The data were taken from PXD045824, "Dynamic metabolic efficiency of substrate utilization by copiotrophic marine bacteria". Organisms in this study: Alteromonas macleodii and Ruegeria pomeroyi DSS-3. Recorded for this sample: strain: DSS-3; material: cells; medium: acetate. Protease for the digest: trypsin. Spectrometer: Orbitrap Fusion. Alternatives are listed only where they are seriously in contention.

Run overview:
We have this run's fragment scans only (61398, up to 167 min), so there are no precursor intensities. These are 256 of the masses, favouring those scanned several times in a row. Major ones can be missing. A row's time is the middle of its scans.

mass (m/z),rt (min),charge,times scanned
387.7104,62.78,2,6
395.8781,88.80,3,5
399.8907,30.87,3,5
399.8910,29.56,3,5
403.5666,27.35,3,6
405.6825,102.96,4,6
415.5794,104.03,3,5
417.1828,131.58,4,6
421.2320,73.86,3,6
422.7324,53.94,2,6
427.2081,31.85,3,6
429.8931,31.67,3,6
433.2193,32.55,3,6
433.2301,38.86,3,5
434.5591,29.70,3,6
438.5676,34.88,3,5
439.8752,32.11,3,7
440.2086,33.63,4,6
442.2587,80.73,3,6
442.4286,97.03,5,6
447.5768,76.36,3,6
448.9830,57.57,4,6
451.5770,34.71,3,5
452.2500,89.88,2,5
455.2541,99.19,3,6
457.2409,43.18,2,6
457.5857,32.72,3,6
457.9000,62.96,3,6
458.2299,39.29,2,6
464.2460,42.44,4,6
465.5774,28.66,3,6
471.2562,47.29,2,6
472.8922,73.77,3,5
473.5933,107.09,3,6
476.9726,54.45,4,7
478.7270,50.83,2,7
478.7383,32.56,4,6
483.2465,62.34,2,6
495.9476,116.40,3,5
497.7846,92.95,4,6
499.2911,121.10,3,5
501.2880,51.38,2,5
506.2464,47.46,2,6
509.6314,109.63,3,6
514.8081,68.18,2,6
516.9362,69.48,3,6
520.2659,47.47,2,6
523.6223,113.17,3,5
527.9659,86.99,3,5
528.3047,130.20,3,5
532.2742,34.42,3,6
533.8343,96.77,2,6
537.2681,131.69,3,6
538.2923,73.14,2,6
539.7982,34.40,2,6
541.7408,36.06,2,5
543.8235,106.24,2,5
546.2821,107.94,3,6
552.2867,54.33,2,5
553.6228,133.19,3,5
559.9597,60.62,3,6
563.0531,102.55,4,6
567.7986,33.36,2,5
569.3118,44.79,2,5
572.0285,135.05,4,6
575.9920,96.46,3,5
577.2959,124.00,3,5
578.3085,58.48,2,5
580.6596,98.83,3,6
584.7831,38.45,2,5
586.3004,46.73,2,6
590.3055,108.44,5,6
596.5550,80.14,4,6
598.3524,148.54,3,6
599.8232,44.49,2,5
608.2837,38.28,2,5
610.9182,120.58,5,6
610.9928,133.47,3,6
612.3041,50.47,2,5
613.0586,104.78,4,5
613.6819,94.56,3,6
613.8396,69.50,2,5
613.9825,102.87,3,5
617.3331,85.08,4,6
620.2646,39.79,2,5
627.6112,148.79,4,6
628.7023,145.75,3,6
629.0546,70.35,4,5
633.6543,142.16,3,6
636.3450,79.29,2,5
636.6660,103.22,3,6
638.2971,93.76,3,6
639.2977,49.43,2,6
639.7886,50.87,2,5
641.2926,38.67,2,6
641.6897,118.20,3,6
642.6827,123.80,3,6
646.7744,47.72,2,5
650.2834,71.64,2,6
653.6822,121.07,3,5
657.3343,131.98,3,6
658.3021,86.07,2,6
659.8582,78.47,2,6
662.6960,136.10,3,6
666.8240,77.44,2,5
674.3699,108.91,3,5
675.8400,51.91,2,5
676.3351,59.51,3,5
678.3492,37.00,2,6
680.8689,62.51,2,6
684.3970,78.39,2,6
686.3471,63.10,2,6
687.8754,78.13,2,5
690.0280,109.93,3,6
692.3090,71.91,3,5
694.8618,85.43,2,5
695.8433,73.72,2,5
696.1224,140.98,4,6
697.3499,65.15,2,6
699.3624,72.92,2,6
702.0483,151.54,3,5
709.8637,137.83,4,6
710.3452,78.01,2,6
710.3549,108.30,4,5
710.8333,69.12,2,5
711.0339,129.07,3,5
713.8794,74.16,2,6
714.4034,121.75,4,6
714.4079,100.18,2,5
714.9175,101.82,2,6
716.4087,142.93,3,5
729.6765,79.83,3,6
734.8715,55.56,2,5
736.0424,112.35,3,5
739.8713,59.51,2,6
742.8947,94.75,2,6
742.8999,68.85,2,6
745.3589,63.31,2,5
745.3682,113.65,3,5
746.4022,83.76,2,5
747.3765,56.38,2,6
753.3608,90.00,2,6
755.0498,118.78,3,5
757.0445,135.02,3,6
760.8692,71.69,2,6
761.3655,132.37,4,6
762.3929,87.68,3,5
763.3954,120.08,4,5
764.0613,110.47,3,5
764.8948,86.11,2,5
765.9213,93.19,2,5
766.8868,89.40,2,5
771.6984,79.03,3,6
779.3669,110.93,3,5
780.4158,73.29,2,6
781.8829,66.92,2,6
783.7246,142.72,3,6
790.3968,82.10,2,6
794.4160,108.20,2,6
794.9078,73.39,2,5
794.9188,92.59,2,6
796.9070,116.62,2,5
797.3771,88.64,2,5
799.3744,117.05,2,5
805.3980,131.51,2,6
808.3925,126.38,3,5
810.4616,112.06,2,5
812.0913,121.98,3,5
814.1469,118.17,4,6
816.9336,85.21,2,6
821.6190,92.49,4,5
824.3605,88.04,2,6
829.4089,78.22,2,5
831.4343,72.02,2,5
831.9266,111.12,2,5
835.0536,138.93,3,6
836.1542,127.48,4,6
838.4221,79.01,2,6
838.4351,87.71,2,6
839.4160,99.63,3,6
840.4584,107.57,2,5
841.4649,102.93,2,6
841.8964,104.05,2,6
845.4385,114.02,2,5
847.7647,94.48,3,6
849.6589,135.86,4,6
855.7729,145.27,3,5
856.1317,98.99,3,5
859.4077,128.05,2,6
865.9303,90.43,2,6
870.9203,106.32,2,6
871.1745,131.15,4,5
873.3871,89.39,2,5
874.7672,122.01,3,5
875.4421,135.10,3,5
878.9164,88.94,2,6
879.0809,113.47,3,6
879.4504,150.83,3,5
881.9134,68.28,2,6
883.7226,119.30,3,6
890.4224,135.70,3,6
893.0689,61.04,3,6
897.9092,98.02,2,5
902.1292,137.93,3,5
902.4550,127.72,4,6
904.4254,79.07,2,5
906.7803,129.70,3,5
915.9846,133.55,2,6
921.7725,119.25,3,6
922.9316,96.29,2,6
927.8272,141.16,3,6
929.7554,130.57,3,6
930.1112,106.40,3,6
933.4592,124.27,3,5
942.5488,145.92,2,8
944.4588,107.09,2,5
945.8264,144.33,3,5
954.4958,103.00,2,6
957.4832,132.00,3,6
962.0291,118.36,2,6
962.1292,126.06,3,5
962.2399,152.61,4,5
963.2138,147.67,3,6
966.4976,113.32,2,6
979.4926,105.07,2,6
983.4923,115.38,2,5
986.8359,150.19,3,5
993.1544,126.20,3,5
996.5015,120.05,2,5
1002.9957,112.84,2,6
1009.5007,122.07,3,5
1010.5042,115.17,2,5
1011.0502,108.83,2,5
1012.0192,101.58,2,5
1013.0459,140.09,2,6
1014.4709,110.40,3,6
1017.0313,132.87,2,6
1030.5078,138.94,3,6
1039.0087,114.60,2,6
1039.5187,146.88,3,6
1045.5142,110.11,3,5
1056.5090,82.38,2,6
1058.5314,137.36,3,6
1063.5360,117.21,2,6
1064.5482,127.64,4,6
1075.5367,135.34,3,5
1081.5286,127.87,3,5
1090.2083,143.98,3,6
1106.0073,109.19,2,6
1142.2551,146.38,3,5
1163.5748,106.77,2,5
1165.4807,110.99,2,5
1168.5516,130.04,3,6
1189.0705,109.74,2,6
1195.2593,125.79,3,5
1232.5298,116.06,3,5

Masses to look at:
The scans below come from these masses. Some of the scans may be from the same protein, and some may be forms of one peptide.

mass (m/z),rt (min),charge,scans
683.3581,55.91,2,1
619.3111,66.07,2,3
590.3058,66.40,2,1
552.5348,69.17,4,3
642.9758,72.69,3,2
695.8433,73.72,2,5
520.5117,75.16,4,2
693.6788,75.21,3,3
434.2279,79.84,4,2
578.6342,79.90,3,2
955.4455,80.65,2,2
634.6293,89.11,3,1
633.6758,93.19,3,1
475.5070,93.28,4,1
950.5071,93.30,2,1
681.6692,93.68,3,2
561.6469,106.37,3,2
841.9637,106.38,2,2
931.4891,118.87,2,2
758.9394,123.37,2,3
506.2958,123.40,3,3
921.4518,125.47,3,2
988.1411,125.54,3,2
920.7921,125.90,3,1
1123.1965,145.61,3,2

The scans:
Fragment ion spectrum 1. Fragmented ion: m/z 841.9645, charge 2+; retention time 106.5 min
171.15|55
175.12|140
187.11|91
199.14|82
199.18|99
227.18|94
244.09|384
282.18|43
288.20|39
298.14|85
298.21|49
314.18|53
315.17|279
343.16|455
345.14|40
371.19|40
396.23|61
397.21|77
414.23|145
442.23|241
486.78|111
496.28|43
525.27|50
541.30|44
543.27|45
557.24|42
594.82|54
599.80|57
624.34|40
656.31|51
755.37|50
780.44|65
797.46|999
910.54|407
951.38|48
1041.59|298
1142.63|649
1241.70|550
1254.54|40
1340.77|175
Candidates:
1) GADVVVTMLPNGQILR (0.99)
Fragment annotation: y7 797.46 | y10 1142.63 | y11 1241.70 | b4 343.16 | y8 910.54 | b3 244.09 | y9 1041.59 | a4 315.17 | b5 442.23 | y12 1340.77 | a5 414.23 | y1 175.12 | int IL-CO 199.18 | int IL 227.18 | int VV 199.14 | y7-NH3 780.44 | int VV-CO 171.15 | b8-H2O 755.37 | int VVV 298.21 | b6 541.30 | y2 288.20

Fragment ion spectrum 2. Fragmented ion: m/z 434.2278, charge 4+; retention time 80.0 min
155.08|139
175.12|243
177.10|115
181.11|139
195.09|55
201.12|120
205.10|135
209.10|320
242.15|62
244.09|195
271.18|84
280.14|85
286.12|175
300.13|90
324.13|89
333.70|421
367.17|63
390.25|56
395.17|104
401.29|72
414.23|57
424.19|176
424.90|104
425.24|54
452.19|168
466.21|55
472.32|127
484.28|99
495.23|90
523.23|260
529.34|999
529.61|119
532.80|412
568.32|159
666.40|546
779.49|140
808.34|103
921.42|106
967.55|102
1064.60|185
Candidates:
1) FGADAHAPGMLHGAILR (0.99)
Fragment annotation: y5 529.34 | y6 666.40 | y6 2+ 333.70 | y10 2+ 532.80 | int AH 209.10 | y1 175.12 | int GAD 244.09 | y10 1064.60 | int PGM 286.12 | y11 2+ 568.32 | y7 779.49 | int PG 155.08 | int AH-CO 181.11 | b2 205.10 | y4 472.32 | y16 3+ 529.61 | a2 177.10 | y12 3+ 424.90 | int ADAH 395.17 | y9 967.55 | y9 2+ 484.28 | b6 2+ 300.13 | int DAH 324.13 | int AHA 280.14 | y2-NH3 271.18 | y3 401.29 | int GAI 242.15 | y7 2+ 390.25 | int HG 195.09

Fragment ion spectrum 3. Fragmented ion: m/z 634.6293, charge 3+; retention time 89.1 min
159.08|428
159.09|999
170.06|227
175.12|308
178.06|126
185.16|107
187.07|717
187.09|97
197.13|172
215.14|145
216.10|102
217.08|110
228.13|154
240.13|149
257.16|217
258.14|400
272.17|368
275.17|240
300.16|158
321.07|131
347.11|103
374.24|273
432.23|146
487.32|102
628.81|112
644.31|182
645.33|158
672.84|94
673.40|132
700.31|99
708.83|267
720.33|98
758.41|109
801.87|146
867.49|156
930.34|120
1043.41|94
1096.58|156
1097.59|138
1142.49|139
Candidates:
1) GELWC[Carbamidomethyl]C[Carbamidomethyl]TQGHWIVQK (0.99)
Fragment annotation: W immonium 159.09 | b2 187.07 | a2 159.08 | y2-NH3 258.14 | y3 374.24 | y11 2+ 708.83 | y2 275.17 | y2-H2O 257.16 | y7 867.49 | y9 1096.58 | int VQ 228.13 | y12 2+ 801.87 | y5 673.40 | int C[Carbamidomethyl]C[Carbamidomethyl] 321.07 | y10 2+ 628.81 | y4 487.32 | y11-NH3 2+ 700.31

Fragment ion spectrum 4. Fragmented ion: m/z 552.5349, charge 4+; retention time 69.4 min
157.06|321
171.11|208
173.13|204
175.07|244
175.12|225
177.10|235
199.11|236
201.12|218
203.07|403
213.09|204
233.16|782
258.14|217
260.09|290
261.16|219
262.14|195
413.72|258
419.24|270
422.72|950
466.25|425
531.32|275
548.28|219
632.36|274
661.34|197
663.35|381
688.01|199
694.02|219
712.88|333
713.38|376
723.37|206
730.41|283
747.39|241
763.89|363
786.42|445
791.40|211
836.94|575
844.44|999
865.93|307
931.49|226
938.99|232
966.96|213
Candidates:
1) KSDGFTFVGTRPNRPDGLDK (0.90)
Fragment annotation: y15 2+ 836.94 | y14 2+ 786.42 | y12 2+ 663.35 | y13 2+ iso1 713.38 | y13 2+ 712.88 | int SDG 260.09 | b2-NH3 199.11 | y17 2+ 938.99 | precursor-NH3 4+ 548.28 | int VGT 258.14 | y2 262.14

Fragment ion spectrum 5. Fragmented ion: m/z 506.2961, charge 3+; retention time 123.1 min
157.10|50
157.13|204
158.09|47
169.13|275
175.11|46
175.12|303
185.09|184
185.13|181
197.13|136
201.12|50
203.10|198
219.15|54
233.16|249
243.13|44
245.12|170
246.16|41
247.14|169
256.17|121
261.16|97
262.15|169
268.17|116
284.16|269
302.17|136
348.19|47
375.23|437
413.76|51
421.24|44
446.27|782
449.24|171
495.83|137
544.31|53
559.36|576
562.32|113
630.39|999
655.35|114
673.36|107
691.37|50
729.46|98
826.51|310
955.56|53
Candidates:
1) TTVFIEPVALALSR (0.99)
Fragment annotation: y6 630.39 | y4 446.27 | y5 559.36 | y3 375.23 | y8 826.51 | y1 175.12 | int PV-CO 169.13 | b3-H2O 284.16 | int FI-CO 233.16 | int AL-CO 157.13 | b2 203.10 | b2-H2O 185.09 | int AL 185.13 | b4 449.24 | y2-NH3 245.12 | y2 262.15 | int VF 247.14 | b3 302.17 | int PV 197.13 | int ALA 256.17 | int PVA 268.17 | b5 562.32 | b6-H2O 673.36 | y7 729.46 | int FI 261.16 | int VF-CO 219.15 | b5-H2O 544.31 | y9 955.56 | y8 2+ 413.76 | b6 691.37 | int TV 201.12 | y1-NH3 158.09 | int TVF 348.19 | a2 175.11 | a4 421.24 | int IE 243.13

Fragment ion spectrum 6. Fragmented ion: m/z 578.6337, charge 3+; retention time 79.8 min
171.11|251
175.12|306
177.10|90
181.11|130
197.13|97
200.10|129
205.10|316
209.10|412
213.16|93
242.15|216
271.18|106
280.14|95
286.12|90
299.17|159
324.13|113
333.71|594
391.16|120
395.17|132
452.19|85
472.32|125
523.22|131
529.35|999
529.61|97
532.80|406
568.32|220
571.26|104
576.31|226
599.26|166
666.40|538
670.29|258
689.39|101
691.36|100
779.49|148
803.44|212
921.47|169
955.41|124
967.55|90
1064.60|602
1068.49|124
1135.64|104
The same neutral mass as scan 2, in a different charge state and at about the same time. Recurring here: scan 2's y6, y6 2+, y7, y9, y10, y10 2+, y11 2+ and y16 3+.
Candidates:
1) FGADAHAPGMLHGAILR (0.99)
Fragment annotation: y5 529.35 | y10 1064.60 | y6 2+ 333.71 | y6 666.40 | int AH 209.10 | y10 2+ 532.80 | b2 205.10 | y1 175.12 | b7 670.29 | y11 2+ 568.32 | int GAI 242.15 | b6 599.26 | y7 779.49 | int ADAH 395.17 | int AH-CO 181.11 | y4 472.32 | b10 955.41 | b11 1068.49 | b4 391.16 | int DAH 324.13 | y2-NH3 271.18 | a6 571.26 | y11 1135.64 | y16 3+ 529.61 | int AHA 280.14 | a2 177.10 | y9 967.55 | int PGM 286.12

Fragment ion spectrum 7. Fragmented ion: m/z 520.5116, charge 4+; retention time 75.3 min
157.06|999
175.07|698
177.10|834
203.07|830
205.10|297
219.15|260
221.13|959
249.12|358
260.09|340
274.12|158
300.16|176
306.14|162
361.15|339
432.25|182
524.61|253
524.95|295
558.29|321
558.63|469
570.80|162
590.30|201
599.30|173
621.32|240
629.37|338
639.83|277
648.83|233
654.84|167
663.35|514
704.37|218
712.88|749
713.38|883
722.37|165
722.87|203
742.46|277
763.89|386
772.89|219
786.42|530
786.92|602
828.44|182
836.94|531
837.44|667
Relative to scan 4, this peptide measures about 128.09 Da lighter. Recurring here: scan 4's y12 2+, y13 2+, y14 2+ and y15 2+.
Candidates:
1) SDGFTFVGTRPNRPDGLDK (0.90)
Fragment annotation: y13 2+ iso1 713.38 | b2 203.07 | y13 2+ 712.88 | a2 175.07 | y15 2+ iso1 837.44 | y14 2+ iso1 786.92 | y15 2+ 836.94 | y14 2+ 786.42 | y12 2+ 663.35 | b3 260.09 | y14 3+ iso1 524.95 | y14 3+ 524.61 | y13-NH3 2+ 704.37 | y4 432.25 | y12-NH3 2+ 654.84 | int GFT 306.14

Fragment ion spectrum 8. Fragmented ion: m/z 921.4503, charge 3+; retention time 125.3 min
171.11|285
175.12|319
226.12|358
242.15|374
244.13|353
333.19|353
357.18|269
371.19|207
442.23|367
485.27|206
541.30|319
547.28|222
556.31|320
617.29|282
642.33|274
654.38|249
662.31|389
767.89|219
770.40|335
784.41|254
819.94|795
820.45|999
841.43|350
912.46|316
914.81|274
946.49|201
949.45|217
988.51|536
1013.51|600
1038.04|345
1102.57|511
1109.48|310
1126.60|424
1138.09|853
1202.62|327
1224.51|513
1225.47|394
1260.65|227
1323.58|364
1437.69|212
Candidates:
1) AVAAEVIPAMTAGAALVDC[Carbamidomethyl]STVDVDSAR with an M+2 precursor (0.90)
Fragment annotation: y11 1224.51 | y6 662.31 | b3 242.15 | b5 442.23 | y12 1323.58 | y3 333.19 | y1 175.12 | b6 541.30 | y10 1109.48 | b2 171.11 | b7 654.38 | y5 547.28 | y9 949.45 | int VAAE 371.19

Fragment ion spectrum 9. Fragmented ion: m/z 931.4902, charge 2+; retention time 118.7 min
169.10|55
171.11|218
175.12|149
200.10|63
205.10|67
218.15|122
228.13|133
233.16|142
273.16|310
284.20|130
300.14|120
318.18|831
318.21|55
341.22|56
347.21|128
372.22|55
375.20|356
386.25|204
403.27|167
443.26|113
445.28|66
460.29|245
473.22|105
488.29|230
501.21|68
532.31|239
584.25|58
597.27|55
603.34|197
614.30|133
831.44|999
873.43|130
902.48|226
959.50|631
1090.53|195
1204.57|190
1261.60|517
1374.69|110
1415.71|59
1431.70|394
Candidates:
1) IGFIGLGNMGAPMASNLAK (0.99)
Fragment annotation: y8 831.44 | b3 318.18 | y10 959.50 | y13 1261.60 | y15 1431.70 | int GFIG 375.20 | a5 460.29 | y5 532.31 | b5 488.29 | y9 902.48 | b2 171.11 | y6 603.34 | y11 1090.53 | y12 1204.57 | int NL 228.13 | int PMASNL 614.30 | int IGL 284.20 | y2 218.15 | int APM 300.14 | y14 1374.69 | int PMASN 501.21 | int GF 205.10 | y4 445.28 | int IGLG 341.22 | int AP 169.10

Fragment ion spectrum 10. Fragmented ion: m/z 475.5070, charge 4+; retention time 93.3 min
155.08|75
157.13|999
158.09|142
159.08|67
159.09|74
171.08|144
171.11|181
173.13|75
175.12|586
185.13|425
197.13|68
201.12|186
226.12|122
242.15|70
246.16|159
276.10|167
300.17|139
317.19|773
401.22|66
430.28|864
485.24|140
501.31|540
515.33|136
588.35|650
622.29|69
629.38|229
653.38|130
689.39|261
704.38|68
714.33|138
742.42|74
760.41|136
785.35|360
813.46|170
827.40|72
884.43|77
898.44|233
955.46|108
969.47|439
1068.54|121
Candidates:
1) ALYDGHAVAAVAATSALAAR (0.99)
Fragment annotation: a2 157.13 | y4 430.28 | y3 317.19 | y6 588.35 | y1 175.12 | y5 501.31 | b10 969.47 | b2 185.13 | y7 689.39 | b9 898.44 | int AV 171.11 | y9-H2O 813.46 | y2 246.16 | y1-NH3 158.09 | b10 2+ 485.24 | y3-NH3 300.17 | b11 1068.54 | y8-H2O 742.42 | b8 827.40 | int AVA 242.15 | int SA 159.08

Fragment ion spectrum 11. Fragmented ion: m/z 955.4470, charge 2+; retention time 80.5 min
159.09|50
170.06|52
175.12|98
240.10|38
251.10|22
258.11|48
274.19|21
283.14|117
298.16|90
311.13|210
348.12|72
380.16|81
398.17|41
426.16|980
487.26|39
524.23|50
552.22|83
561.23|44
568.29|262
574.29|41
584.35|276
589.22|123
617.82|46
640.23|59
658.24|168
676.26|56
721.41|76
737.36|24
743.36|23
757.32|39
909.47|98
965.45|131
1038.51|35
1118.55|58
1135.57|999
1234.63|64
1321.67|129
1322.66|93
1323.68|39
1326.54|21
Candidates:
1) [Gln->pyro-Glu]-QGAADYSVPEGMHPNVVR (0.99)
Fragment annotation: y10 1135.57 | b5 426.16 | y5 584.35 | y10 2+ 568.29 | b4 311.13 | b7-H2O 658.24 | y12 1321.67 | b6 589.22 | a4 283.14 | y8 909.47 | y1 175.12 | int PEGMH 552.22 | y6 721.41 | y11 1234.63 | y10-NH3 1118.55 | b7 676.26 | int AAD 258.11 | y11 2+ 617.82 | a6 561.23 | a5 398.17 | b8-H2O 757.32 | b3 240.10 | y9 1038.51 | int YS 251.10 | b13 1326.54 | y2 274.19

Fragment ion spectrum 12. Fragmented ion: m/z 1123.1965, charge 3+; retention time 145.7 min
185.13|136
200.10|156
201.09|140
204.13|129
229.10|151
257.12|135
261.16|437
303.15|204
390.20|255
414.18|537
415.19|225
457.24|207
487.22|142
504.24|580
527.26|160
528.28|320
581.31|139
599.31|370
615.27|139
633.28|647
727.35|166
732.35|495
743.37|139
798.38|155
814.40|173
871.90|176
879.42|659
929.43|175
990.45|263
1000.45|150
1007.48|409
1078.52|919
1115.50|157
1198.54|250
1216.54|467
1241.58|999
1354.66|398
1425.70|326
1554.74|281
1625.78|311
Candidates:
1) LSQQAAGSADADTPMGQLAEALYAQFVENEGGK (0.99)
Fragment annotation: y11 1241.58 | y10 1078.52 | y8 879.42 | y6 633.28 | y5 504.24 | int PMGQ 414.18 | y7 732.35 | b13 1216.54 | y3 261.16 | y9 1007.48 | y12 1354.66 | b6 599.31 | y13 1425.70 | b5 528.28 | y15 1625.78 | y14 1554.74 | y9-NH3 990.45 | y4 390.20 | b13-H2O 1198.54 | b4 457.24 | b10 929.43 | b9 814.40 | int PMGQL 527.26 | b12 1115.50 | int QA 200.10 | int PM 229.10 | y5-NH3 487.22 | int AE 201.09 | y6-H2O 615.27 | b6-H2O 581.31 | b8 743.37 | int LA 185.13 | int QQ 257.12 | y2 204.13

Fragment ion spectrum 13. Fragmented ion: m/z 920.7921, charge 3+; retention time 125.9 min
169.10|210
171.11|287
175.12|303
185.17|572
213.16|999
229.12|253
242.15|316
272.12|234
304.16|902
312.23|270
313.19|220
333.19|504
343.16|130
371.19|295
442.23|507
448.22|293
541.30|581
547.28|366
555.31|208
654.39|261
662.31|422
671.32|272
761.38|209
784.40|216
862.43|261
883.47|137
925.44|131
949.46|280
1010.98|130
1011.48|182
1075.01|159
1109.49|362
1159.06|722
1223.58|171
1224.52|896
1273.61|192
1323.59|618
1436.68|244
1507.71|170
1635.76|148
Candidates:
1) AVAAEVIPAMTAGAALVDC[Carbamidomethyl]STVDVDSAR (0.99)
Fragment annotation: int VI 213.16 | y11 1224.52 | y12 1323.59 | b6 541.30 | int VI-CO 185.17 | b5 442.23 | y3 333.19 | y6 662.31 | y5 547.28 | y10 1109.49 | b3 242.15 | y1 175.12 | int VAAE 371.19 | y4 448.22 | b2 171.11 | y9 949.46 | b7 654.39 | y8 862.43 | int EV 229.12 | y13 1436.68 | int AAE 272.12 | b4 313.19 | int PA 169.10 | y7 761.38 | y14 1507.71 | y16 1635.76

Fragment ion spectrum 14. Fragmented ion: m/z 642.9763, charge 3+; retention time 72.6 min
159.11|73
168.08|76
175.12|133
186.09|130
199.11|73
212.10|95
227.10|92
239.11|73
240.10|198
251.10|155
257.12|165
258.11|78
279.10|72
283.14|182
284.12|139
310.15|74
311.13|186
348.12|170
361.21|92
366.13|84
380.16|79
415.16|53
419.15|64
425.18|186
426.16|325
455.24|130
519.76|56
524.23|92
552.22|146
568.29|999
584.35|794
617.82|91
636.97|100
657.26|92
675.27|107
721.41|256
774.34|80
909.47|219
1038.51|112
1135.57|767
Compared with scan 11, the neutral mass is about 17.03 Da heavier. Recurring here: scan 11's y1, y5, y6, y8, y9, y10, y10 2+ and y11 2+. Shifted by that mass: that scan's b3 to 257.12.
Candidates:
1) QGAADYSVPEGMHPNVVR (0.99)
Fragment annotation: y10 2+ 568.29 | y5 584.35 | y10 1135.57 | b5-NH3 426.16 | y6 721.41 | y8 909.47 | b3-NH3 240.10 | b5-H2O 425.18 | b4-NH3 311.13 | int DYS-H2O 348.12 | b3 257.12 | int YS 251.10 | int PEGMH 552.22 | int PEG 284.12 | y1 175.12 | y8 2+ 455.24 | b2 186.09 | y9 1038.51 | b7-H2O 675.27 | precursor-H2O 3+ 636.97 | int PN 212.10 | y6 2+ 361.21 | int PE 227.10 | y11 2+ 617.82 | int DYS 366.13 | b8-H2O 774.34 | int AAD 258.11 | b2-H2O 168.08 | b4-H2O 310.15 | int PE-CO 199.11 | b3-H2O 239.11 | int DY 279.10 | y9 2+ 519.76 | int PEGM 415.16

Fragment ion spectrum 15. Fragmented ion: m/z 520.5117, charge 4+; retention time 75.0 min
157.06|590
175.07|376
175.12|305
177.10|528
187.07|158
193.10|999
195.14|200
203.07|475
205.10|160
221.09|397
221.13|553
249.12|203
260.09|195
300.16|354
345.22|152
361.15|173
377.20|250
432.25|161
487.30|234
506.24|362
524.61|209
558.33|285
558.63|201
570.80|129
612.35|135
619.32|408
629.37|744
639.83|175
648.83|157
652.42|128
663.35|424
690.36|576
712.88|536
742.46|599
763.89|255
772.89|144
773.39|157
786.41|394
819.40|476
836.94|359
The same precursor as scan 7 and at about the same time. Shared peaks include that scan's b2, b3, y12 2+, y13 2+, y14 2+, y14 3+ and y15 2+.
Candidates:
1) SDGFTFVGTRPNRPDGLDK (0.90)
Fragment annotation: y13 2+ 712.88 | b2 203.07 | y12 2+ 663.35 | y14 2+ 786.41 | a2 175.07 | y15 2+ 836.94 | y14 3+ 524.61 | b3 260.09
Probable co-eluting peptide: GYEALEAMR, charge 2, m/z 520.25; its peaks: y1 175.12 | b2 221.09 | y3 377.20 | y4 506.24 | y5 619.32 | y6 690.36 | y7 819.40

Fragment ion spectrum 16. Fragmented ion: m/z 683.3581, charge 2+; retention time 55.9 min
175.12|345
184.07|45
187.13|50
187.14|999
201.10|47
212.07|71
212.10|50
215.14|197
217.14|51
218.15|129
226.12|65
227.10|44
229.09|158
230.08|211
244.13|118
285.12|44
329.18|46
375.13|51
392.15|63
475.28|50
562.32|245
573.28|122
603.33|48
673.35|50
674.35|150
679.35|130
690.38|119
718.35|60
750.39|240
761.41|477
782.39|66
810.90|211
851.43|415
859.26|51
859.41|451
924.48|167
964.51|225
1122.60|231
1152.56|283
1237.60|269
Candidates:
1) KDGTLTAAQGTFR (0.99)
Fragment annotation: y8 851.43 | y1 175.12 | y12 1237.60 | y7 750.39 | y11 1122.60 | y9 964.51 | precursor-H2O 2+ 674.35 | y6 679.35 | b2 244.13 | b2-H2O 226.12 | b2-NH3 227.10
Probable co-eluting peptide: TINNYAQSSGIAK, charge 2, m/z 683.85; its peaks: b2 215.14 | y2 218.15 | b3 329.18 | y5 475.28 | y6 562.32 | y7 690.38 | y8 761.41 | y9 924.48 | y11 1152.56

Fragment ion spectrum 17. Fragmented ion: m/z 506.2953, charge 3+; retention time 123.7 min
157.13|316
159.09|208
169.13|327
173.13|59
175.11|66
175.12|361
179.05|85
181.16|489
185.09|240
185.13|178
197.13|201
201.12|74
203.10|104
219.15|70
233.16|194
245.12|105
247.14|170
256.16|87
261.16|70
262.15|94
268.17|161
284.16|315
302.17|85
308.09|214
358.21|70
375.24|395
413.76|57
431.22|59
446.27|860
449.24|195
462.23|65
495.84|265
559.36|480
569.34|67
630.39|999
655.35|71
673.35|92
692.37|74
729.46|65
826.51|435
Same precursor as scan 5. Recurring here: scan 5's y2, y3, y4, y5, y6, y7, y8 and y8 2+.
Candidates:
1) TTVFIEPVALALSR (0.99)
Fragment annotation: y6 630.39 | y4 446.27 | y5 559.36 | y8 826.51 | y3 375.24 | y1 175.12 | int PV-CO 169.13 | int AL-CO 157.13 | b3-H2O 284.16 | b2-H2O 185.09 | int PV 197.13 | b4 449.24 | int FI-CO 233.16 | int AL 185.13 | int VF 247.14 | int PVA 268.17 | y2-NH3 245.12 | b2 203.10 | y2 262.15 | b6-H2O 673.35 | int ALA 256.16 | b3 302.17 | int TV 201.12 | int FI 261.16 | y3-NH3 358.21 | int VF-CO 219.15 | a2 175.11 | y7 729.46 | int TV-CO 173.13 | b4-H2O 431.22 | y8 2+ 413.76

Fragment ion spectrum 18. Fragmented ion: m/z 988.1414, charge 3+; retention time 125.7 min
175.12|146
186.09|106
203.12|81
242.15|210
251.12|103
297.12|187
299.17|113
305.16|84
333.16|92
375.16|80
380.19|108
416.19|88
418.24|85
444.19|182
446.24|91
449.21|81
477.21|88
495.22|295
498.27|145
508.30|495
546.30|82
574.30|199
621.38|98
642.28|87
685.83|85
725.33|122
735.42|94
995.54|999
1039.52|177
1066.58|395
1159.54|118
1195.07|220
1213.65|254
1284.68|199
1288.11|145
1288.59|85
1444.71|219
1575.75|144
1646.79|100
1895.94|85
Candidates:
1) LQGGAFPGGPADFTAMC[Carbamidomethyl]AFAPYNLPHVR (0.99)
Fragment annotation: y8 995.54 | y4 508.30 | y9 1066.58 | int PGGPAD 495.22 | y10 1213.65 | y22 2+ 1195.07 | y12 1444.71 | b2 242.15 | y11 1284.68 | b6 574.30 | y1 175.12 | y8 2+ 498.27 | y13 1575.75 | b3 299.17 | int PGGPA 380.19 | int QG 186.09 | y14 1646.79 | y5 621.38 | y6 735.42 | int GGAF 333.16 | a6 546.30 | int PYN 375.16

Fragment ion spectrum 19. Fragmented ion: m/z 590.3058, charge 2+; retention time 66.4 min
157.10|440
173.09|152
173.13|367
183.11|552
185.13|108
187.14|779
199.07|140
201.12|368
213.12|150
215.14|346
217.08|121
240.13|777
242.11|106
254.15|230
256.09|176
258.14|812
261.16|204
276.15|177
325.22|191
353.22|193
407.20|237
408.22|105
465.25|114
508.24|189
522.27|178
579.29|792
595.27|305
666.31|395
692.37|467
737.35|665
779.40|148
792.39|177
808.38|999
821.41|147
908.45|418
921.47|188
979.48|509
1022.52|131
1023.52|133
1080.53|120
Candidates:
1) VTASEIGGGFGGK (0.99)
Fragment annotation: y7 579.29 | b2-H2O 183.11 | y11 979.48 | y8 692.37 | y10 908.45 | b2 201.12 | a2 173.13 | b3-H2O 254.15 | y3 261.16 | y6 522.27 | y9 821.41 | y12 1080.53 | y5 465.25 | y4 408.22
Probable co-eluting peptide: GVTLAAASTMEK, charge 2, m/z 589.81; its peaks: b2 157.10 | b3 258.14 | y2 276.15 | y3 407.20 | y4 508.24 | y5 595.27 | y6 666.31 | y7 737.35 | y8 808.38 | y9 921.47 | y10 1022.52

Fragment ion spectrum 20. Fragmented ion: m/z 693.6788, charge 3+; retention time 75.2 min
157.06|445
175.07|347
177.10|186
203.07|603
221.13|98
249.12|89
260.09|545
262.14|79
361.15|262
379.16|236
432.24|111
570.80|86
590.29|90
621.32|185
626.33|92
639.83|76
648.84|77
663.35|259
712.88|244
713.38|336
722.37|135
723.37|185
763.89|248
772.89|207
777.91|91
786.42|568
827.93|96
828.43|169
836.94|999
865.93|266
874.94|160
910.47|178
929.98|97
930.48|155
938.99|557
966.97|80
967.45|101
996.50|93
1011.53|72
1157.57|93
Same neutral mass as scan 7, in a different charge state and at about the same time. The peaks in common include that scan's b2, b3, y4, y12 2+, y13 2+, y14 2+ and y15 2+.
Candidates:
1) SDGFTFVGTRPNRPDGLDK (0.99)
Fragment annotation: y15 2+ 836.94 | b2 203.07 | y14 2+ 786.42 | y17 2+ 938.99 | b3 260.09 | a2 175.07 | y13 2+ iso1 713.38 | y12 2+ 663.35 | y13 2+ 712.88 | y16 2+ 910.47 | y15-NH3 2+ 828.43 | y17-NH3 2+ 930.48 | y4 432.24 | int FT-CO 221.13 | y17-H2O 2+ 929.98 | y15-H2O 2+ 827.93 | y18 2+ 996.50 | y17 3+ 626.33 | y14-NH3 2+ 777.91 | int FT 249.12 | b18 2+ 966.97 | y2 262.14 | y9 1011.53

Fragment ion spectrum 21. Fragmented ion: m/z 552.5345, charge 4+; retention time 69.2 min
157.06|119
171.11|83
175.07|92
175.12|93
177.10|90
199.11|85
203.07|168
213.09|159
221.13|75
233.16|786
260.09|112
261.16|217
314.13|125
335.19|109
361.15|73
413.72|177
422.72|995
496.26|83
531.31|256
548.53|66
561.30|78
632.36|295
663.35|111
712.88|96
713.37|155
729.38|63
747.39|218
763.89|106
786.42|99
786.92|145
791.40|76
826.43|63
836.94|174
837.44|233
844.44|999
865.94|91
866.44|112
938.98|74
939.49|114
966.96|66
Same precursor as scan 4 and at about the same time. Shared peaks include scan 4's y12 2+, y13 2+, y14 2+, y15 2+ and y17 2+.
Candidates:
1) KSDGFTFVGTRPNRPDGLDK (0.90)
Fragment annotation: y15 2+ iso1 837.44 | y15 2+ 836.94 | y14 2+ iso1 786.92 | b3-NH3 314.13 | y17 2+ iso1 939.49 | y12 2+ 663.35 | y14 2+ 786.42 | y13 2+ 712.88 | b2-NH3 199.11 | y17 2+ 938.98

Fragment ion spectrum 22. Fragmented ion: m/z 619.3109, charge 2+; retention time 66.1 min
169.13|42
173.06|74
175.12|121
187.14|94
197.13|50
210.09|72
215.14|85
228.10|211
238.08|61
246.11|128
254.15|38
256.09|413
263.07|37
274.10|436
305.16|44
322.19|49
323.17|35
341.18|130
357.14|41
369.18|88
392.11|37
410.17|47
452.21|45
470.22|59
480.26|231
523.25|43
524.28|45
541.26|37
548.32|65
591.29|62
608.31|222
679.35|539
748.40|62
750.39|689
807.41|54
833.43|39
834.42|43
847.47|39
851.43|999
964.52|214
Relative to scan 16, this peptide measures about 128.09 Da lighter. Recurring here: that scan's y1, y6, y7, y8 and y9.
Candidates:
1) DGTLTAAQGTFR (0.99)
Fragment annotation: y8 851.43 | y7 750.39 | y6 679.35 | b3 274.10 | b3-H2O 256.09 | y4 480.26 | y5 608.31 | y9 964.52 | a3 246.11 | y1 175.12 | int TL-CO 187.14 | b4-H2O 369.18 | int TL 215.14 | b2 173.06 | y5-NH3 591.29 | b5-H2O 470.22 | int TL-H2O 197.13 | y2 322.19 | y10-H2O 2+ 524.28 | y2-NH3 305.16 | y8-NH3 834.42 | y8-H2O 833.43 | b6-H2O 541.26

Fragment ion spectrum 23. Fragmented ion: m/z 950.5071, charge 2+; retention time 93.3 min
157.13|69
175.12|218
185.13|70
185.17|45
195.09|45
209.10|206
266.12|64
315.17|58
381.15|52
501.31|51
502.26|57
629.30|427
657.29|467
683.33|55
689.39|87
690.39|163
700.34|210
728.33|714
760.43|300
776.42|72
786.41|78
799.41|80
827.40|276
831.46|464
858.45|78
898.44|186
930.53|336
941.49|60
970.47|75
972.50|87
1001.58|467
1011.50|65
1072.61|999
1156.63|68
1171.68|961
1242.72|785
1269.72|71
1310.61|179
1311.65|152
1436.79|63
Candidates:
1) ALYDGHAVAAVAATSALAAR with an M+1 precursor (0.99)
Fragment annotation: y12 1072.61 | y13 1171.68 | y14 1242.72 | b7 728.33 | b6 657.29 | y11 1001.58 | y9 831.46 | a6 629.30 | y10 930.53 | y8 760.43 | b8 827.40 | y1 175.12 | a7 700.34 | int HA 209.10 | b9 898.44 | y15 2+ 690.39 | b14 1311.65 | y7 689.39 | a8 799.41 | y17 2+ 776.42 | b2 185.13 | a2 157.13 | int GHA 266.12 | y16 1436.79 | precursor-NH3 2+ 941.49 | int DGHA 381.15 | y5 501.31 | int GH 195.09

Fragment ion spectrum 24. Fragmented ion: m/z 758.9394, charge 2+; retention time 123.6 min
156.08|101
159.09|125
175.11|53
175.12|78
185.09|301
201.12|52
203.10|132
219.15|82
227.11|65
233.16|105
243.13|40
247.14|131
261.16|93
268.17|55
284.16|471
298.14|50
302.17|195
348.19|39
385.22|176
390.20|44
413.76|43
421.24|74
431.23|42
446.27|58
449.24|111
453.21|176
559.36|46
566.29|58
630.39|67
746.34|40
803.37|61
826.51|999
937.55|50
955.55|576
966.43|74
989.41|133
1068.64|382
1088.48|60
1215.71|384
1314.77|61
Same neutral mass as scan 17, at another charge and at about the same time. Recurring here: scan 17's b3, b4, y1, y4, y5, y6, y8 and y8 2+.
Candidates:
1) TTVFIEPVALALSR (0.99)
Fragment annotation: y8 826.51 | y9 955.55 | b3-H2O 284.16 | y11 1215.71 | y10 1068.64 | b2-H2O 185.09 | b3 302.17 | b2 203.10 | int VF 247.14 | b4 449.24 | int FI-CO 233.16 | int FI 261.16 | int VF-CO 219.15 | y1 175.12 | a4 421.24 | y6 630.39 | y12 1314.77 | y4 446.27 | int PVA 268.17 | a2 175.11 | int TV 201.12 | y9-H2O 937.55 | y5 559.36 | int FIE 390.20 | y8 2+ 413.76 | b4-H2O 431.23 | int IE 243.13 | int TVF 348.19

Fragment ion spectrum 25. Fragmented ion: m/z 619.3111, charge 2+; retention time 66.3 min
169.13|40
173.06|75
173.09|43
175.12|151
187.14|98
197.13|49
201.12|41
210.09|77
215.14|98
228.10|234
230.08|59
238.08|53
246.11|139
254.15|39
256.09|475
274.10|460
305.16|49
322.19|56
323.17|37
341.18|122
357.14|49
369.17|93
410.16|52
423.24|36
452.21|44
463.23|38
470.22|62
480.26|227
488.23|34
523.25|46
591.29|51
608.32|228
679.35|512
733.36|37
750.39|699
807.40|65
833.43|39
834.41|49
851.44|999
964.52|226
Same precursor as scan 22 and at about the same time. Shared peaks include scan 22's y1, y2, y4, y5, y6, y7, y8 and y9.
Candidates:
1) DGTLTAAQGTFR (0.99)
Fragment annotation: y8 851.44 | y7 750.39 | y6 679.35 | b3-H2O 256.09 | b3 274.10 | y5 608.32 | y4 480.26 | y9 964.52 | y1 175.12 | a3 246.11 | int TL-CO 187.14 | int TL 215.14 | b4-H2O 369.17 | b2 173.06 | b5-H2O 470.22 | y2 322.19 | y5-NH3 591.29 | y2-NH3 305.16 | y8-NH3 834.41 | int TL-H2O 197.13 | int TA 173.09 | y8-H2O 833.43 | y4-NH3 463.23 | y7-NH3 733.36 | y3 423.24 | b5 488.23

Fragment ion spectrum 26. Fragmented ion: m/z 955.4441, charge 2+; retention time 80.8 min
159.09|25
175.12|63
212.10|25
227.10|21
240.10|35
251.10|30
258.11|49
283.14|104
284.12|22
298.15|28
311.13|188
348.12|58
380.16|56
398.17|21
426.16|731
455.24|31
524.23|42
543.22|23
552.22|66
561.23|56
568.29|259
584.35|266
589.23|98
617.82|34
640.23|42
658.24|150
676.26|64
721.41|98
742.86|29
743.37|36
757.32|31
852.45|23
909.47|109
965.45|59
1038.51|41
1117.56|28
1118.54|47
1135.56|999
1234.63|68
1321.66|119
Same precursor as scan 11 and at about the same time. Recurring here: that scan's y6, y8, y9, y10, y10 2+, y11, y11 2+ and y12.
Candidates:
1) [Gln->pyro-Glu]-QGAADYSVPEGMHPNVVR (0.99)
Fragment annotation: y10 1135.56 | b5 426.16 | y5 584.35 | y10 2+ 568.29 | b4 311.13 | b7-H2O 658.24 | y12 1321.66 | y8 909.47 | a4 283.14 | b6 589.23 | y6 721.41 | y11 1234.63 | int PEGMH 552.22 | b7 676.26 | y1 175.12 | a6 561.23 | int AAD 258.11 | y10-NH3 1118.54 | y9 1038.51 | y13 2+ iso1 743.37 | b3 240.10 | y11 2+ 617.82 | b8-H2O 757.32 | int YS 251.10 | y13 2+ 742.86 | y10-H2O 1117.56 | a3 212.10 | y7 852.45 | int PEG 284.12 | a5 398.17 | int PE 227.10

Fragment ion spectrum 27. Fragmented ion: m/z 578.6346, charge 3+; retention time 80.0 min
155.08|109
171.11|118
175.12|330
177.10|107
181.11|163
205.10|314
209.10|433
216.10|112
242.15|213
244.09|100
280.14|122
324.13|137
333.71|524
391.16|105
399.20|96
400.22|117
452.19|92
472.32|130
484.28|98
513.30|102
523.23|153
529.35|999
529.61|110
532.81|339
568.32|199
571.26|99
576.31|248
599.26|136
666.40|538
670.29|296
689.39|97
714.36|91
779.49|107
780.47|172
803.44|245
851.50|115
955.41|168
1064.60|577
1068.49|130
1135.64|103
Same neutral mass as scan 2, at another charge and at about the same time. Recurring here: that scan's y6, y6 2+, y7, y9 2+, y10, y10 2+, y11 2+ and y16 3+.
Candidates:
1) FGADAHAPGMLHGAILR (0.99)
Fragment annotation: y5 529.35 | y10 1064.60 | y6 666.40 | y6 2+ 333.71 | int AH 209.10 | y10 2+ 532.81 | y1 175.12 | b2 205.10 | b7 670.29 | int GAI 242.15 | y11 2+ 568.32 | b10 955.41 | int AH-CO 181.11 | int DAH 324.13 | b6 599.26 | y4 472.32 | b11 1068.49 | int AHA 280.14 | y16 3+ 529.61 | int PG 155.08 | a2 177.10 | y7 779.49 | b4 391.16 | y11 1135.64 | int GAD 244.09 | a6 571.26 | y9 2+ 484.28

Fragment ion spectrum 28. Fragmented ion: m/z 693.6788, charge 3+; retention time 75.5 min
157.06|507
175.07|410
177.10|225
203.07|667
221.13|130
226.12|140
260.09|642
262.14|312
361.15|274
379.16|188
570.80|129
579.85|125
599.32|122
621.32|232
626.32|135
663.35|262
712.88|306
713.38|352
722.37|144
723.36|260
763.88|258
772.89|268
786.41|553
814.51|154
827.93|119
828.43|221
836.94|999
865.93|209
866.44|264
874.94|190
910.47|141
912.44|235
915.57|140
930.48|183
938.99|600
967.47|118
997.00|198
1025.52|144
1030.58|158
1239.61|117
Same precursor as scan 20 and at about the same time. The peaks in common include scan 20's y2, y12 2+, y13 2+, y14 2+, y15 2+, y16 2+, y17 2+ and y17 3+.
Candidates:
1) SDGFTFVGTRPNRPDGLDK (0.90)
Fragment annotation: y15 2+ 836.94 | b2 203.07 | b3 260.09 | y17 2+ 938.99 | y14 2+ 786.41 | a2 175.07 | y2 262.14 | y13 2+ 712.88 | y12 2+ 663.35 | y15-NH3 2+ 828.43 | y17-NH3 2+ 930.48 | y16 2+ 910.47 | y17 3+ 626.32 | y15-H2O 2+ 827.93

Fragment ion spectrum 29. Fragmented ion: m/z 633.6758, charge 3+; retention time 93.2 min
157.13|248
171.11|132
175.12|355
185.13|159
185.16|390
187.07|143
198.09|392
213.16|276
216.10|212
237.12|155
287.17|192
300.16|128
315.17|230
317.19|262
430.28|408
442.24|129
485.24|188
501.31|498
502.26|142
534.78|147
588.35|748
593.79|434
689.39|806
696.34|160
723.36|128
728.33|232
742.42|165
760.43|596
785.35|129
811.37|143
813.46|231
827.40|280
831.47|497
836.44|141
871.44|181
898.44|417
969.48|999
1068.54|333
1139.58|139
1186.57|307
The same neutral mass as scan 10, at another charge and at about the same time. Recurring here: that scan's b10 2+, b11, y1, y3, y4, y5, y6 and y7.
Candidates:
1) ALYDGHAVAAVAATSALAAR (0.99)
Fragment annotation: b10 969.48 | y7 689.39 | y6 588.35 | y8 760.43 | y5 501.31 | y9 831.47 | b9 898.44 | y4 430.28 | y1 175.12 | b11 1068.54 | b8 827.40 | y3 317.19 | a2 157.13 | b7 728.33 | y9-H2O 813.46 | b10 2+ 485.24 | y8-H2O 742.42 | b2 185.13 | b11 2+ 534.78 | b12 1139.58 | int AV 171.11
Probable co-eluting peptide: GSAVIVGEPSMMQAVTGHK, charge 3, m/z 633.65; its peaks: b3 216.10 | b4 315.17 | y4 442.24 | y8 871.44 | y11 1186.57

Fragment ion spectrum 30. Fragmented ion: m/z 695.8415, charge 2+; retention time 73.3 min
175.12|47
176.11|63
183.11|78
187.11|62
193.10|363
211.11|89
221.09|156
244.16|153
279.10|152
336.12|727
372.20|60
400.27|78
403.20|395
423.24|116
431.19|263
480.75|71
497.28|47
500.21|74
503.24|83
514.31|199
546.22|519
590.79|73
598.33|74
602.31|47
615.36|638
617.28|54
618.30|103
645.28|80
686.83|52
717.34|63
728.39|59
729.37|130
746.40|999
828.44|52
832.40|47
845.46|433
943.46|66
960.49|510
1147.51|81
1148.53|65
Candidates:
1) [Gln->pyro-Glu]-QVGYDVMTNRPK (0.99)
Fragment annotation: y6 746.40 | int GYD 336.12 | y5 615.36 | b5 546.22 | y8 960.49 | y7 845.46 | a4 403.20 | b2-H2O 193.10 | b4 431.19 | y4 514.31 | int GY 221.09 | y2 244.16 | int YD 279.10 | y6-NH3 729.37 | y7 2+ 423.24 | b2 211.11 | int MTNR 503.24 | b10 1147.51 | b6 645.28 | a2 183.11 | y3 400.27 | y5-NH3 598.33 | y10 2+ 590.79 | y8 2+ 480.75 | y8-NH3 943.46 | int TNR 372.20 | y6-H2O 728.39 | y7-NH3 828.44 | precursor-H2O 2+ 686.83 | y4-NH3 497.28

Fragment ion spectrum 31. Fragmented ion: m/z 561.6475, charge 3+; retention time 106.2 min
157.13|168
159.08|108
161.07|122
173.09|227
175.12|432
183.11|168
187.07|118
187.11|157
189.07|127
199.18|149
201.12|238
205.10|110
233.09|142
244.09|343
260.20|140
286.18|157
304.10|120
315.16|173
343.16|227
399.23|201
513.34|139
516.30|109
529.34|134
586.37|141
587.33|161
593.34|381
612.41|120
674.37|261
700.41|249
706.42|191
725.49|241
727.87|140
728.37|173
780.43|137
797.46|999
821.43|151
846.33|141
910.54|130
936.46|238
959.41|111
Same neutral mass as scan 1, in a different charge state and at about the same time. The peaks in common include scan 1's b3, b4, y1, y7 and y8.
Candidates:
1) GADVVVTMLPNGQILR (0.99)
Fragment annotation: y7 797.46 | y1 175.12 | b3 244.09 | y6 700.41 | b4 343.16 | y7 2+ 399.23 | a4 315.16 | y5 586.37 | y7-NH3 780.43 | y4 529.34 | y8 910.54
Probable co-eluting peptide: TALILVGPVLK, charge 2, m/z 562.38; its peaks: b2 173.09 | y2 260.20 | b3 286.18 | y5 513.34 | y6 612.41 | y7 725.49

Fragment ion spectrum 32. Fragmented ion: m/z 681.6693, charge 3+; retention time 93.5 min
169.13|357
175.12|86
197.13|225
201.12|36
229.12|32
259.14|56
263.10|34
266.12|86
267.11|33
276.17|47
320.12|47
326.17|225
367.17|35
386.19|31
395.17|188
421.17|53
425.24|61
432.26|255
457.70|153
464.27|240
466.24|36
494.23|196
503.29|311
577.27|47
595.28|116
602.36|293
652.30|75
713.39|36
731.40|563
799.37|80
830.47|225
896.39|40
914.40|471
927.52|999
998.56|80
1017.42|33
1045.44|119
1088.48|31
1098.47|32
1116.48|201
Candidates:
1) AGHEVTGFDMAPVEVAGVTR (0.99)
Fragment annotation: y9 927.52 | y7 731.40 | b9 914.40 | int PV-CO 169.13 | y5 503.29 | y6 602.36 | y4 432.26 | y9 2+ 464.27 | y8 830.47 | int PVE 326.17 | int PV 197.13 | b11 1116.48 | b5 494.23 | b4 395.17 | b9 2+ 457.70 | b10 1045.44 | b6 595.28 | b3 266.12 | y1 175.12 | y10 998.56 | b8 799.37 | b7 652.30 | int PVEV 425.24 | y2-NH3 259.14 | int TGFD 421.17 | b6-H2O 577.27 | int GFD 320.12 | y2 276.17 | b9-H2O 896.39 | int VT 201.12 | y7-H2O 713.39 | a4 367.17 | int FD 263.10 | int HE 267.11 | b11-H2O 1098.47 | int EV 229.12 | a11 1088.48

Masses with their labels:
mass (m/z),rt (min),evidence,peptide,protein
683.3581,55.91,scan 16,KDGTLTAAQGTFR,"Xanthine dehydrogenase family protein, large subunit (Q5LKG7)"
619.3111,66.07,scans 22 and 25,DGTLTAAQGTFR,"Xanthine dehydrogenase family protein, large subunit (Q5LKG7)"
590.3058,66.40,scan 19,VTASEIGGGFGGK,"Xanthine dehydrogenase family protein, large subunit (Q5LKG7)"
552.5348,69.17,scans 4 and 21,KSDGFTFVGTRPNRPDGLDK,"Xanthine dehydrogenase family protein, large subunit (Q5LKG7)"
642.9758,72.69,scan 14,QGAADYSVPEGMHPNVVR,"Xanthine dehydrogenase family protein, large subunit (Q5LKG7)"
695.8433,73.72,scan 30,[Gln->pyro-Glu]-QVGYDVMTNRPK,"Xanthine dehydrogenase family protein, large subunit (Q5LKG7)"
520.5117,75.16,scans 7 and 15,SDGFTFVGTRPNRPDGLDK,"Xanthine dehydrogenase family protein, large subunit (Q5LKG7)"
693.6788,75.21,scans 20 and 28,SDGFTFVGTRPNRPDGLDK,"Xanthine dehydrogenase family protein, large subunit (Q5LKG7)"
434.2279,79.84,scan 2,FGADAHAPGMLHGAILR,"Xanthine dehydrogenase family protein, large subunit (Q5LKG7)"
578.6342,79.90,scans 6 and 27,FGADAHAPGMLHGAILR,"Xanthine dehydrogenase family protein, large subunit (Q5LKG7)"
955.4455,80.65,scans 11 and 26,[Gln->pyro-Glu]-QGAADYSVPEGMHPNVVR,"Xanthine dehydrogenase family protein, large subunit (Q5LKG7)"
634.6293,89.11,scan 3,GELWC[Carbamidomethyl]C[Carbamidomethyl]TQGHWIVQK,"Xanthine dehydrogenase family protein, large subunit (Q5LKG7)"
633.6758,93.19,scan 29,ALYDGHAVAAVAATSALAAR,"Xanthine dehydrogenase family protein, large subunit (Q5LKG7)"
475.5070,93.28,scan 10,ALYDGHAVAAVAATSALAAR,"Xanthine dehydrogenase family protein, large subunit (Q5LKG7)"
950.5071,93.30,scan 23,ALYDGHAVAAVAATSALAAR with an M+1 precursor,"Xanthine dehydrogenase family protein, large subunit (Q5LKG7)"
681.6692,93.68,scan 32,AGHEVTGFDMAPVEVAGVTR,mmsB-1
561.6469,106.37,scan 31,GADVVVTMLPNGQILR,mmsB-1
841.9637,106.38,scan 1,GADVVVTMLPNGQILR,mmsB-1
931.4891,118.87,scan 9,IGFIGLGNMGAPMASNLAK,mmsB-1
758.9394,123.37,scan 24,TTVFIEPVALALSR,"Xanthine dehydrogenase family protein, large subunit (Q5LKG7)"
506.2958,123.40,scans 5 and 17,TTVFIEPVALALSR,"Xanthine dehydrogenase family protein, large subunit (Q5LKG7)"
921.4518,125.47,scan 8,AVAAEVIPAMTAGAALVDC[Carbamidomethyl]STVDVDSAR with an M+2 precursor,mmsB-1
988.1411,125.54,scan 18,LQGGAFPGGPADFTAMC[Carbamidomethyl]AFAPYNLPHVR,"Xanthine dehydrogenase family protein, large subunit (Q5LKG7)"
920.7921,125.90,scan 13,AVAAEVIPAMTAGAALVDC[Carbamidomethyl]STVDVDSAR,mmsB-1
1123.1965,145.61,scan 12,LSQQAAGSADADTPMGQLAEALYAQFVENEGGK,mmsB-1

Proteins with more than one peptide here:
- Scans 1, 8, 9, 12, 13, 31 and 32: 5 peptides of 3-hydroxyisobutyrate dehydrogenase (mmsB-1, Q5LRB6). These scans cover residues 3-41, 51-94 and 241-273 of its 290 residues.
- Scans 2, 3, 4, 5, 6, 7, 10, 11, 14, 15, 16, 17, 18, 19, 20, 21, 22, 23, 24, 25, 26, 27, 28, 29 and 30: 12 peptides of Xanthine dehydrogenase family protein, large subunit (SPOA0414, Q5LKG7). These scans cover residues 7-26, 33-49, 107-126, 158-175, 224-238, 253-279 and 314-366 of its 753 residues.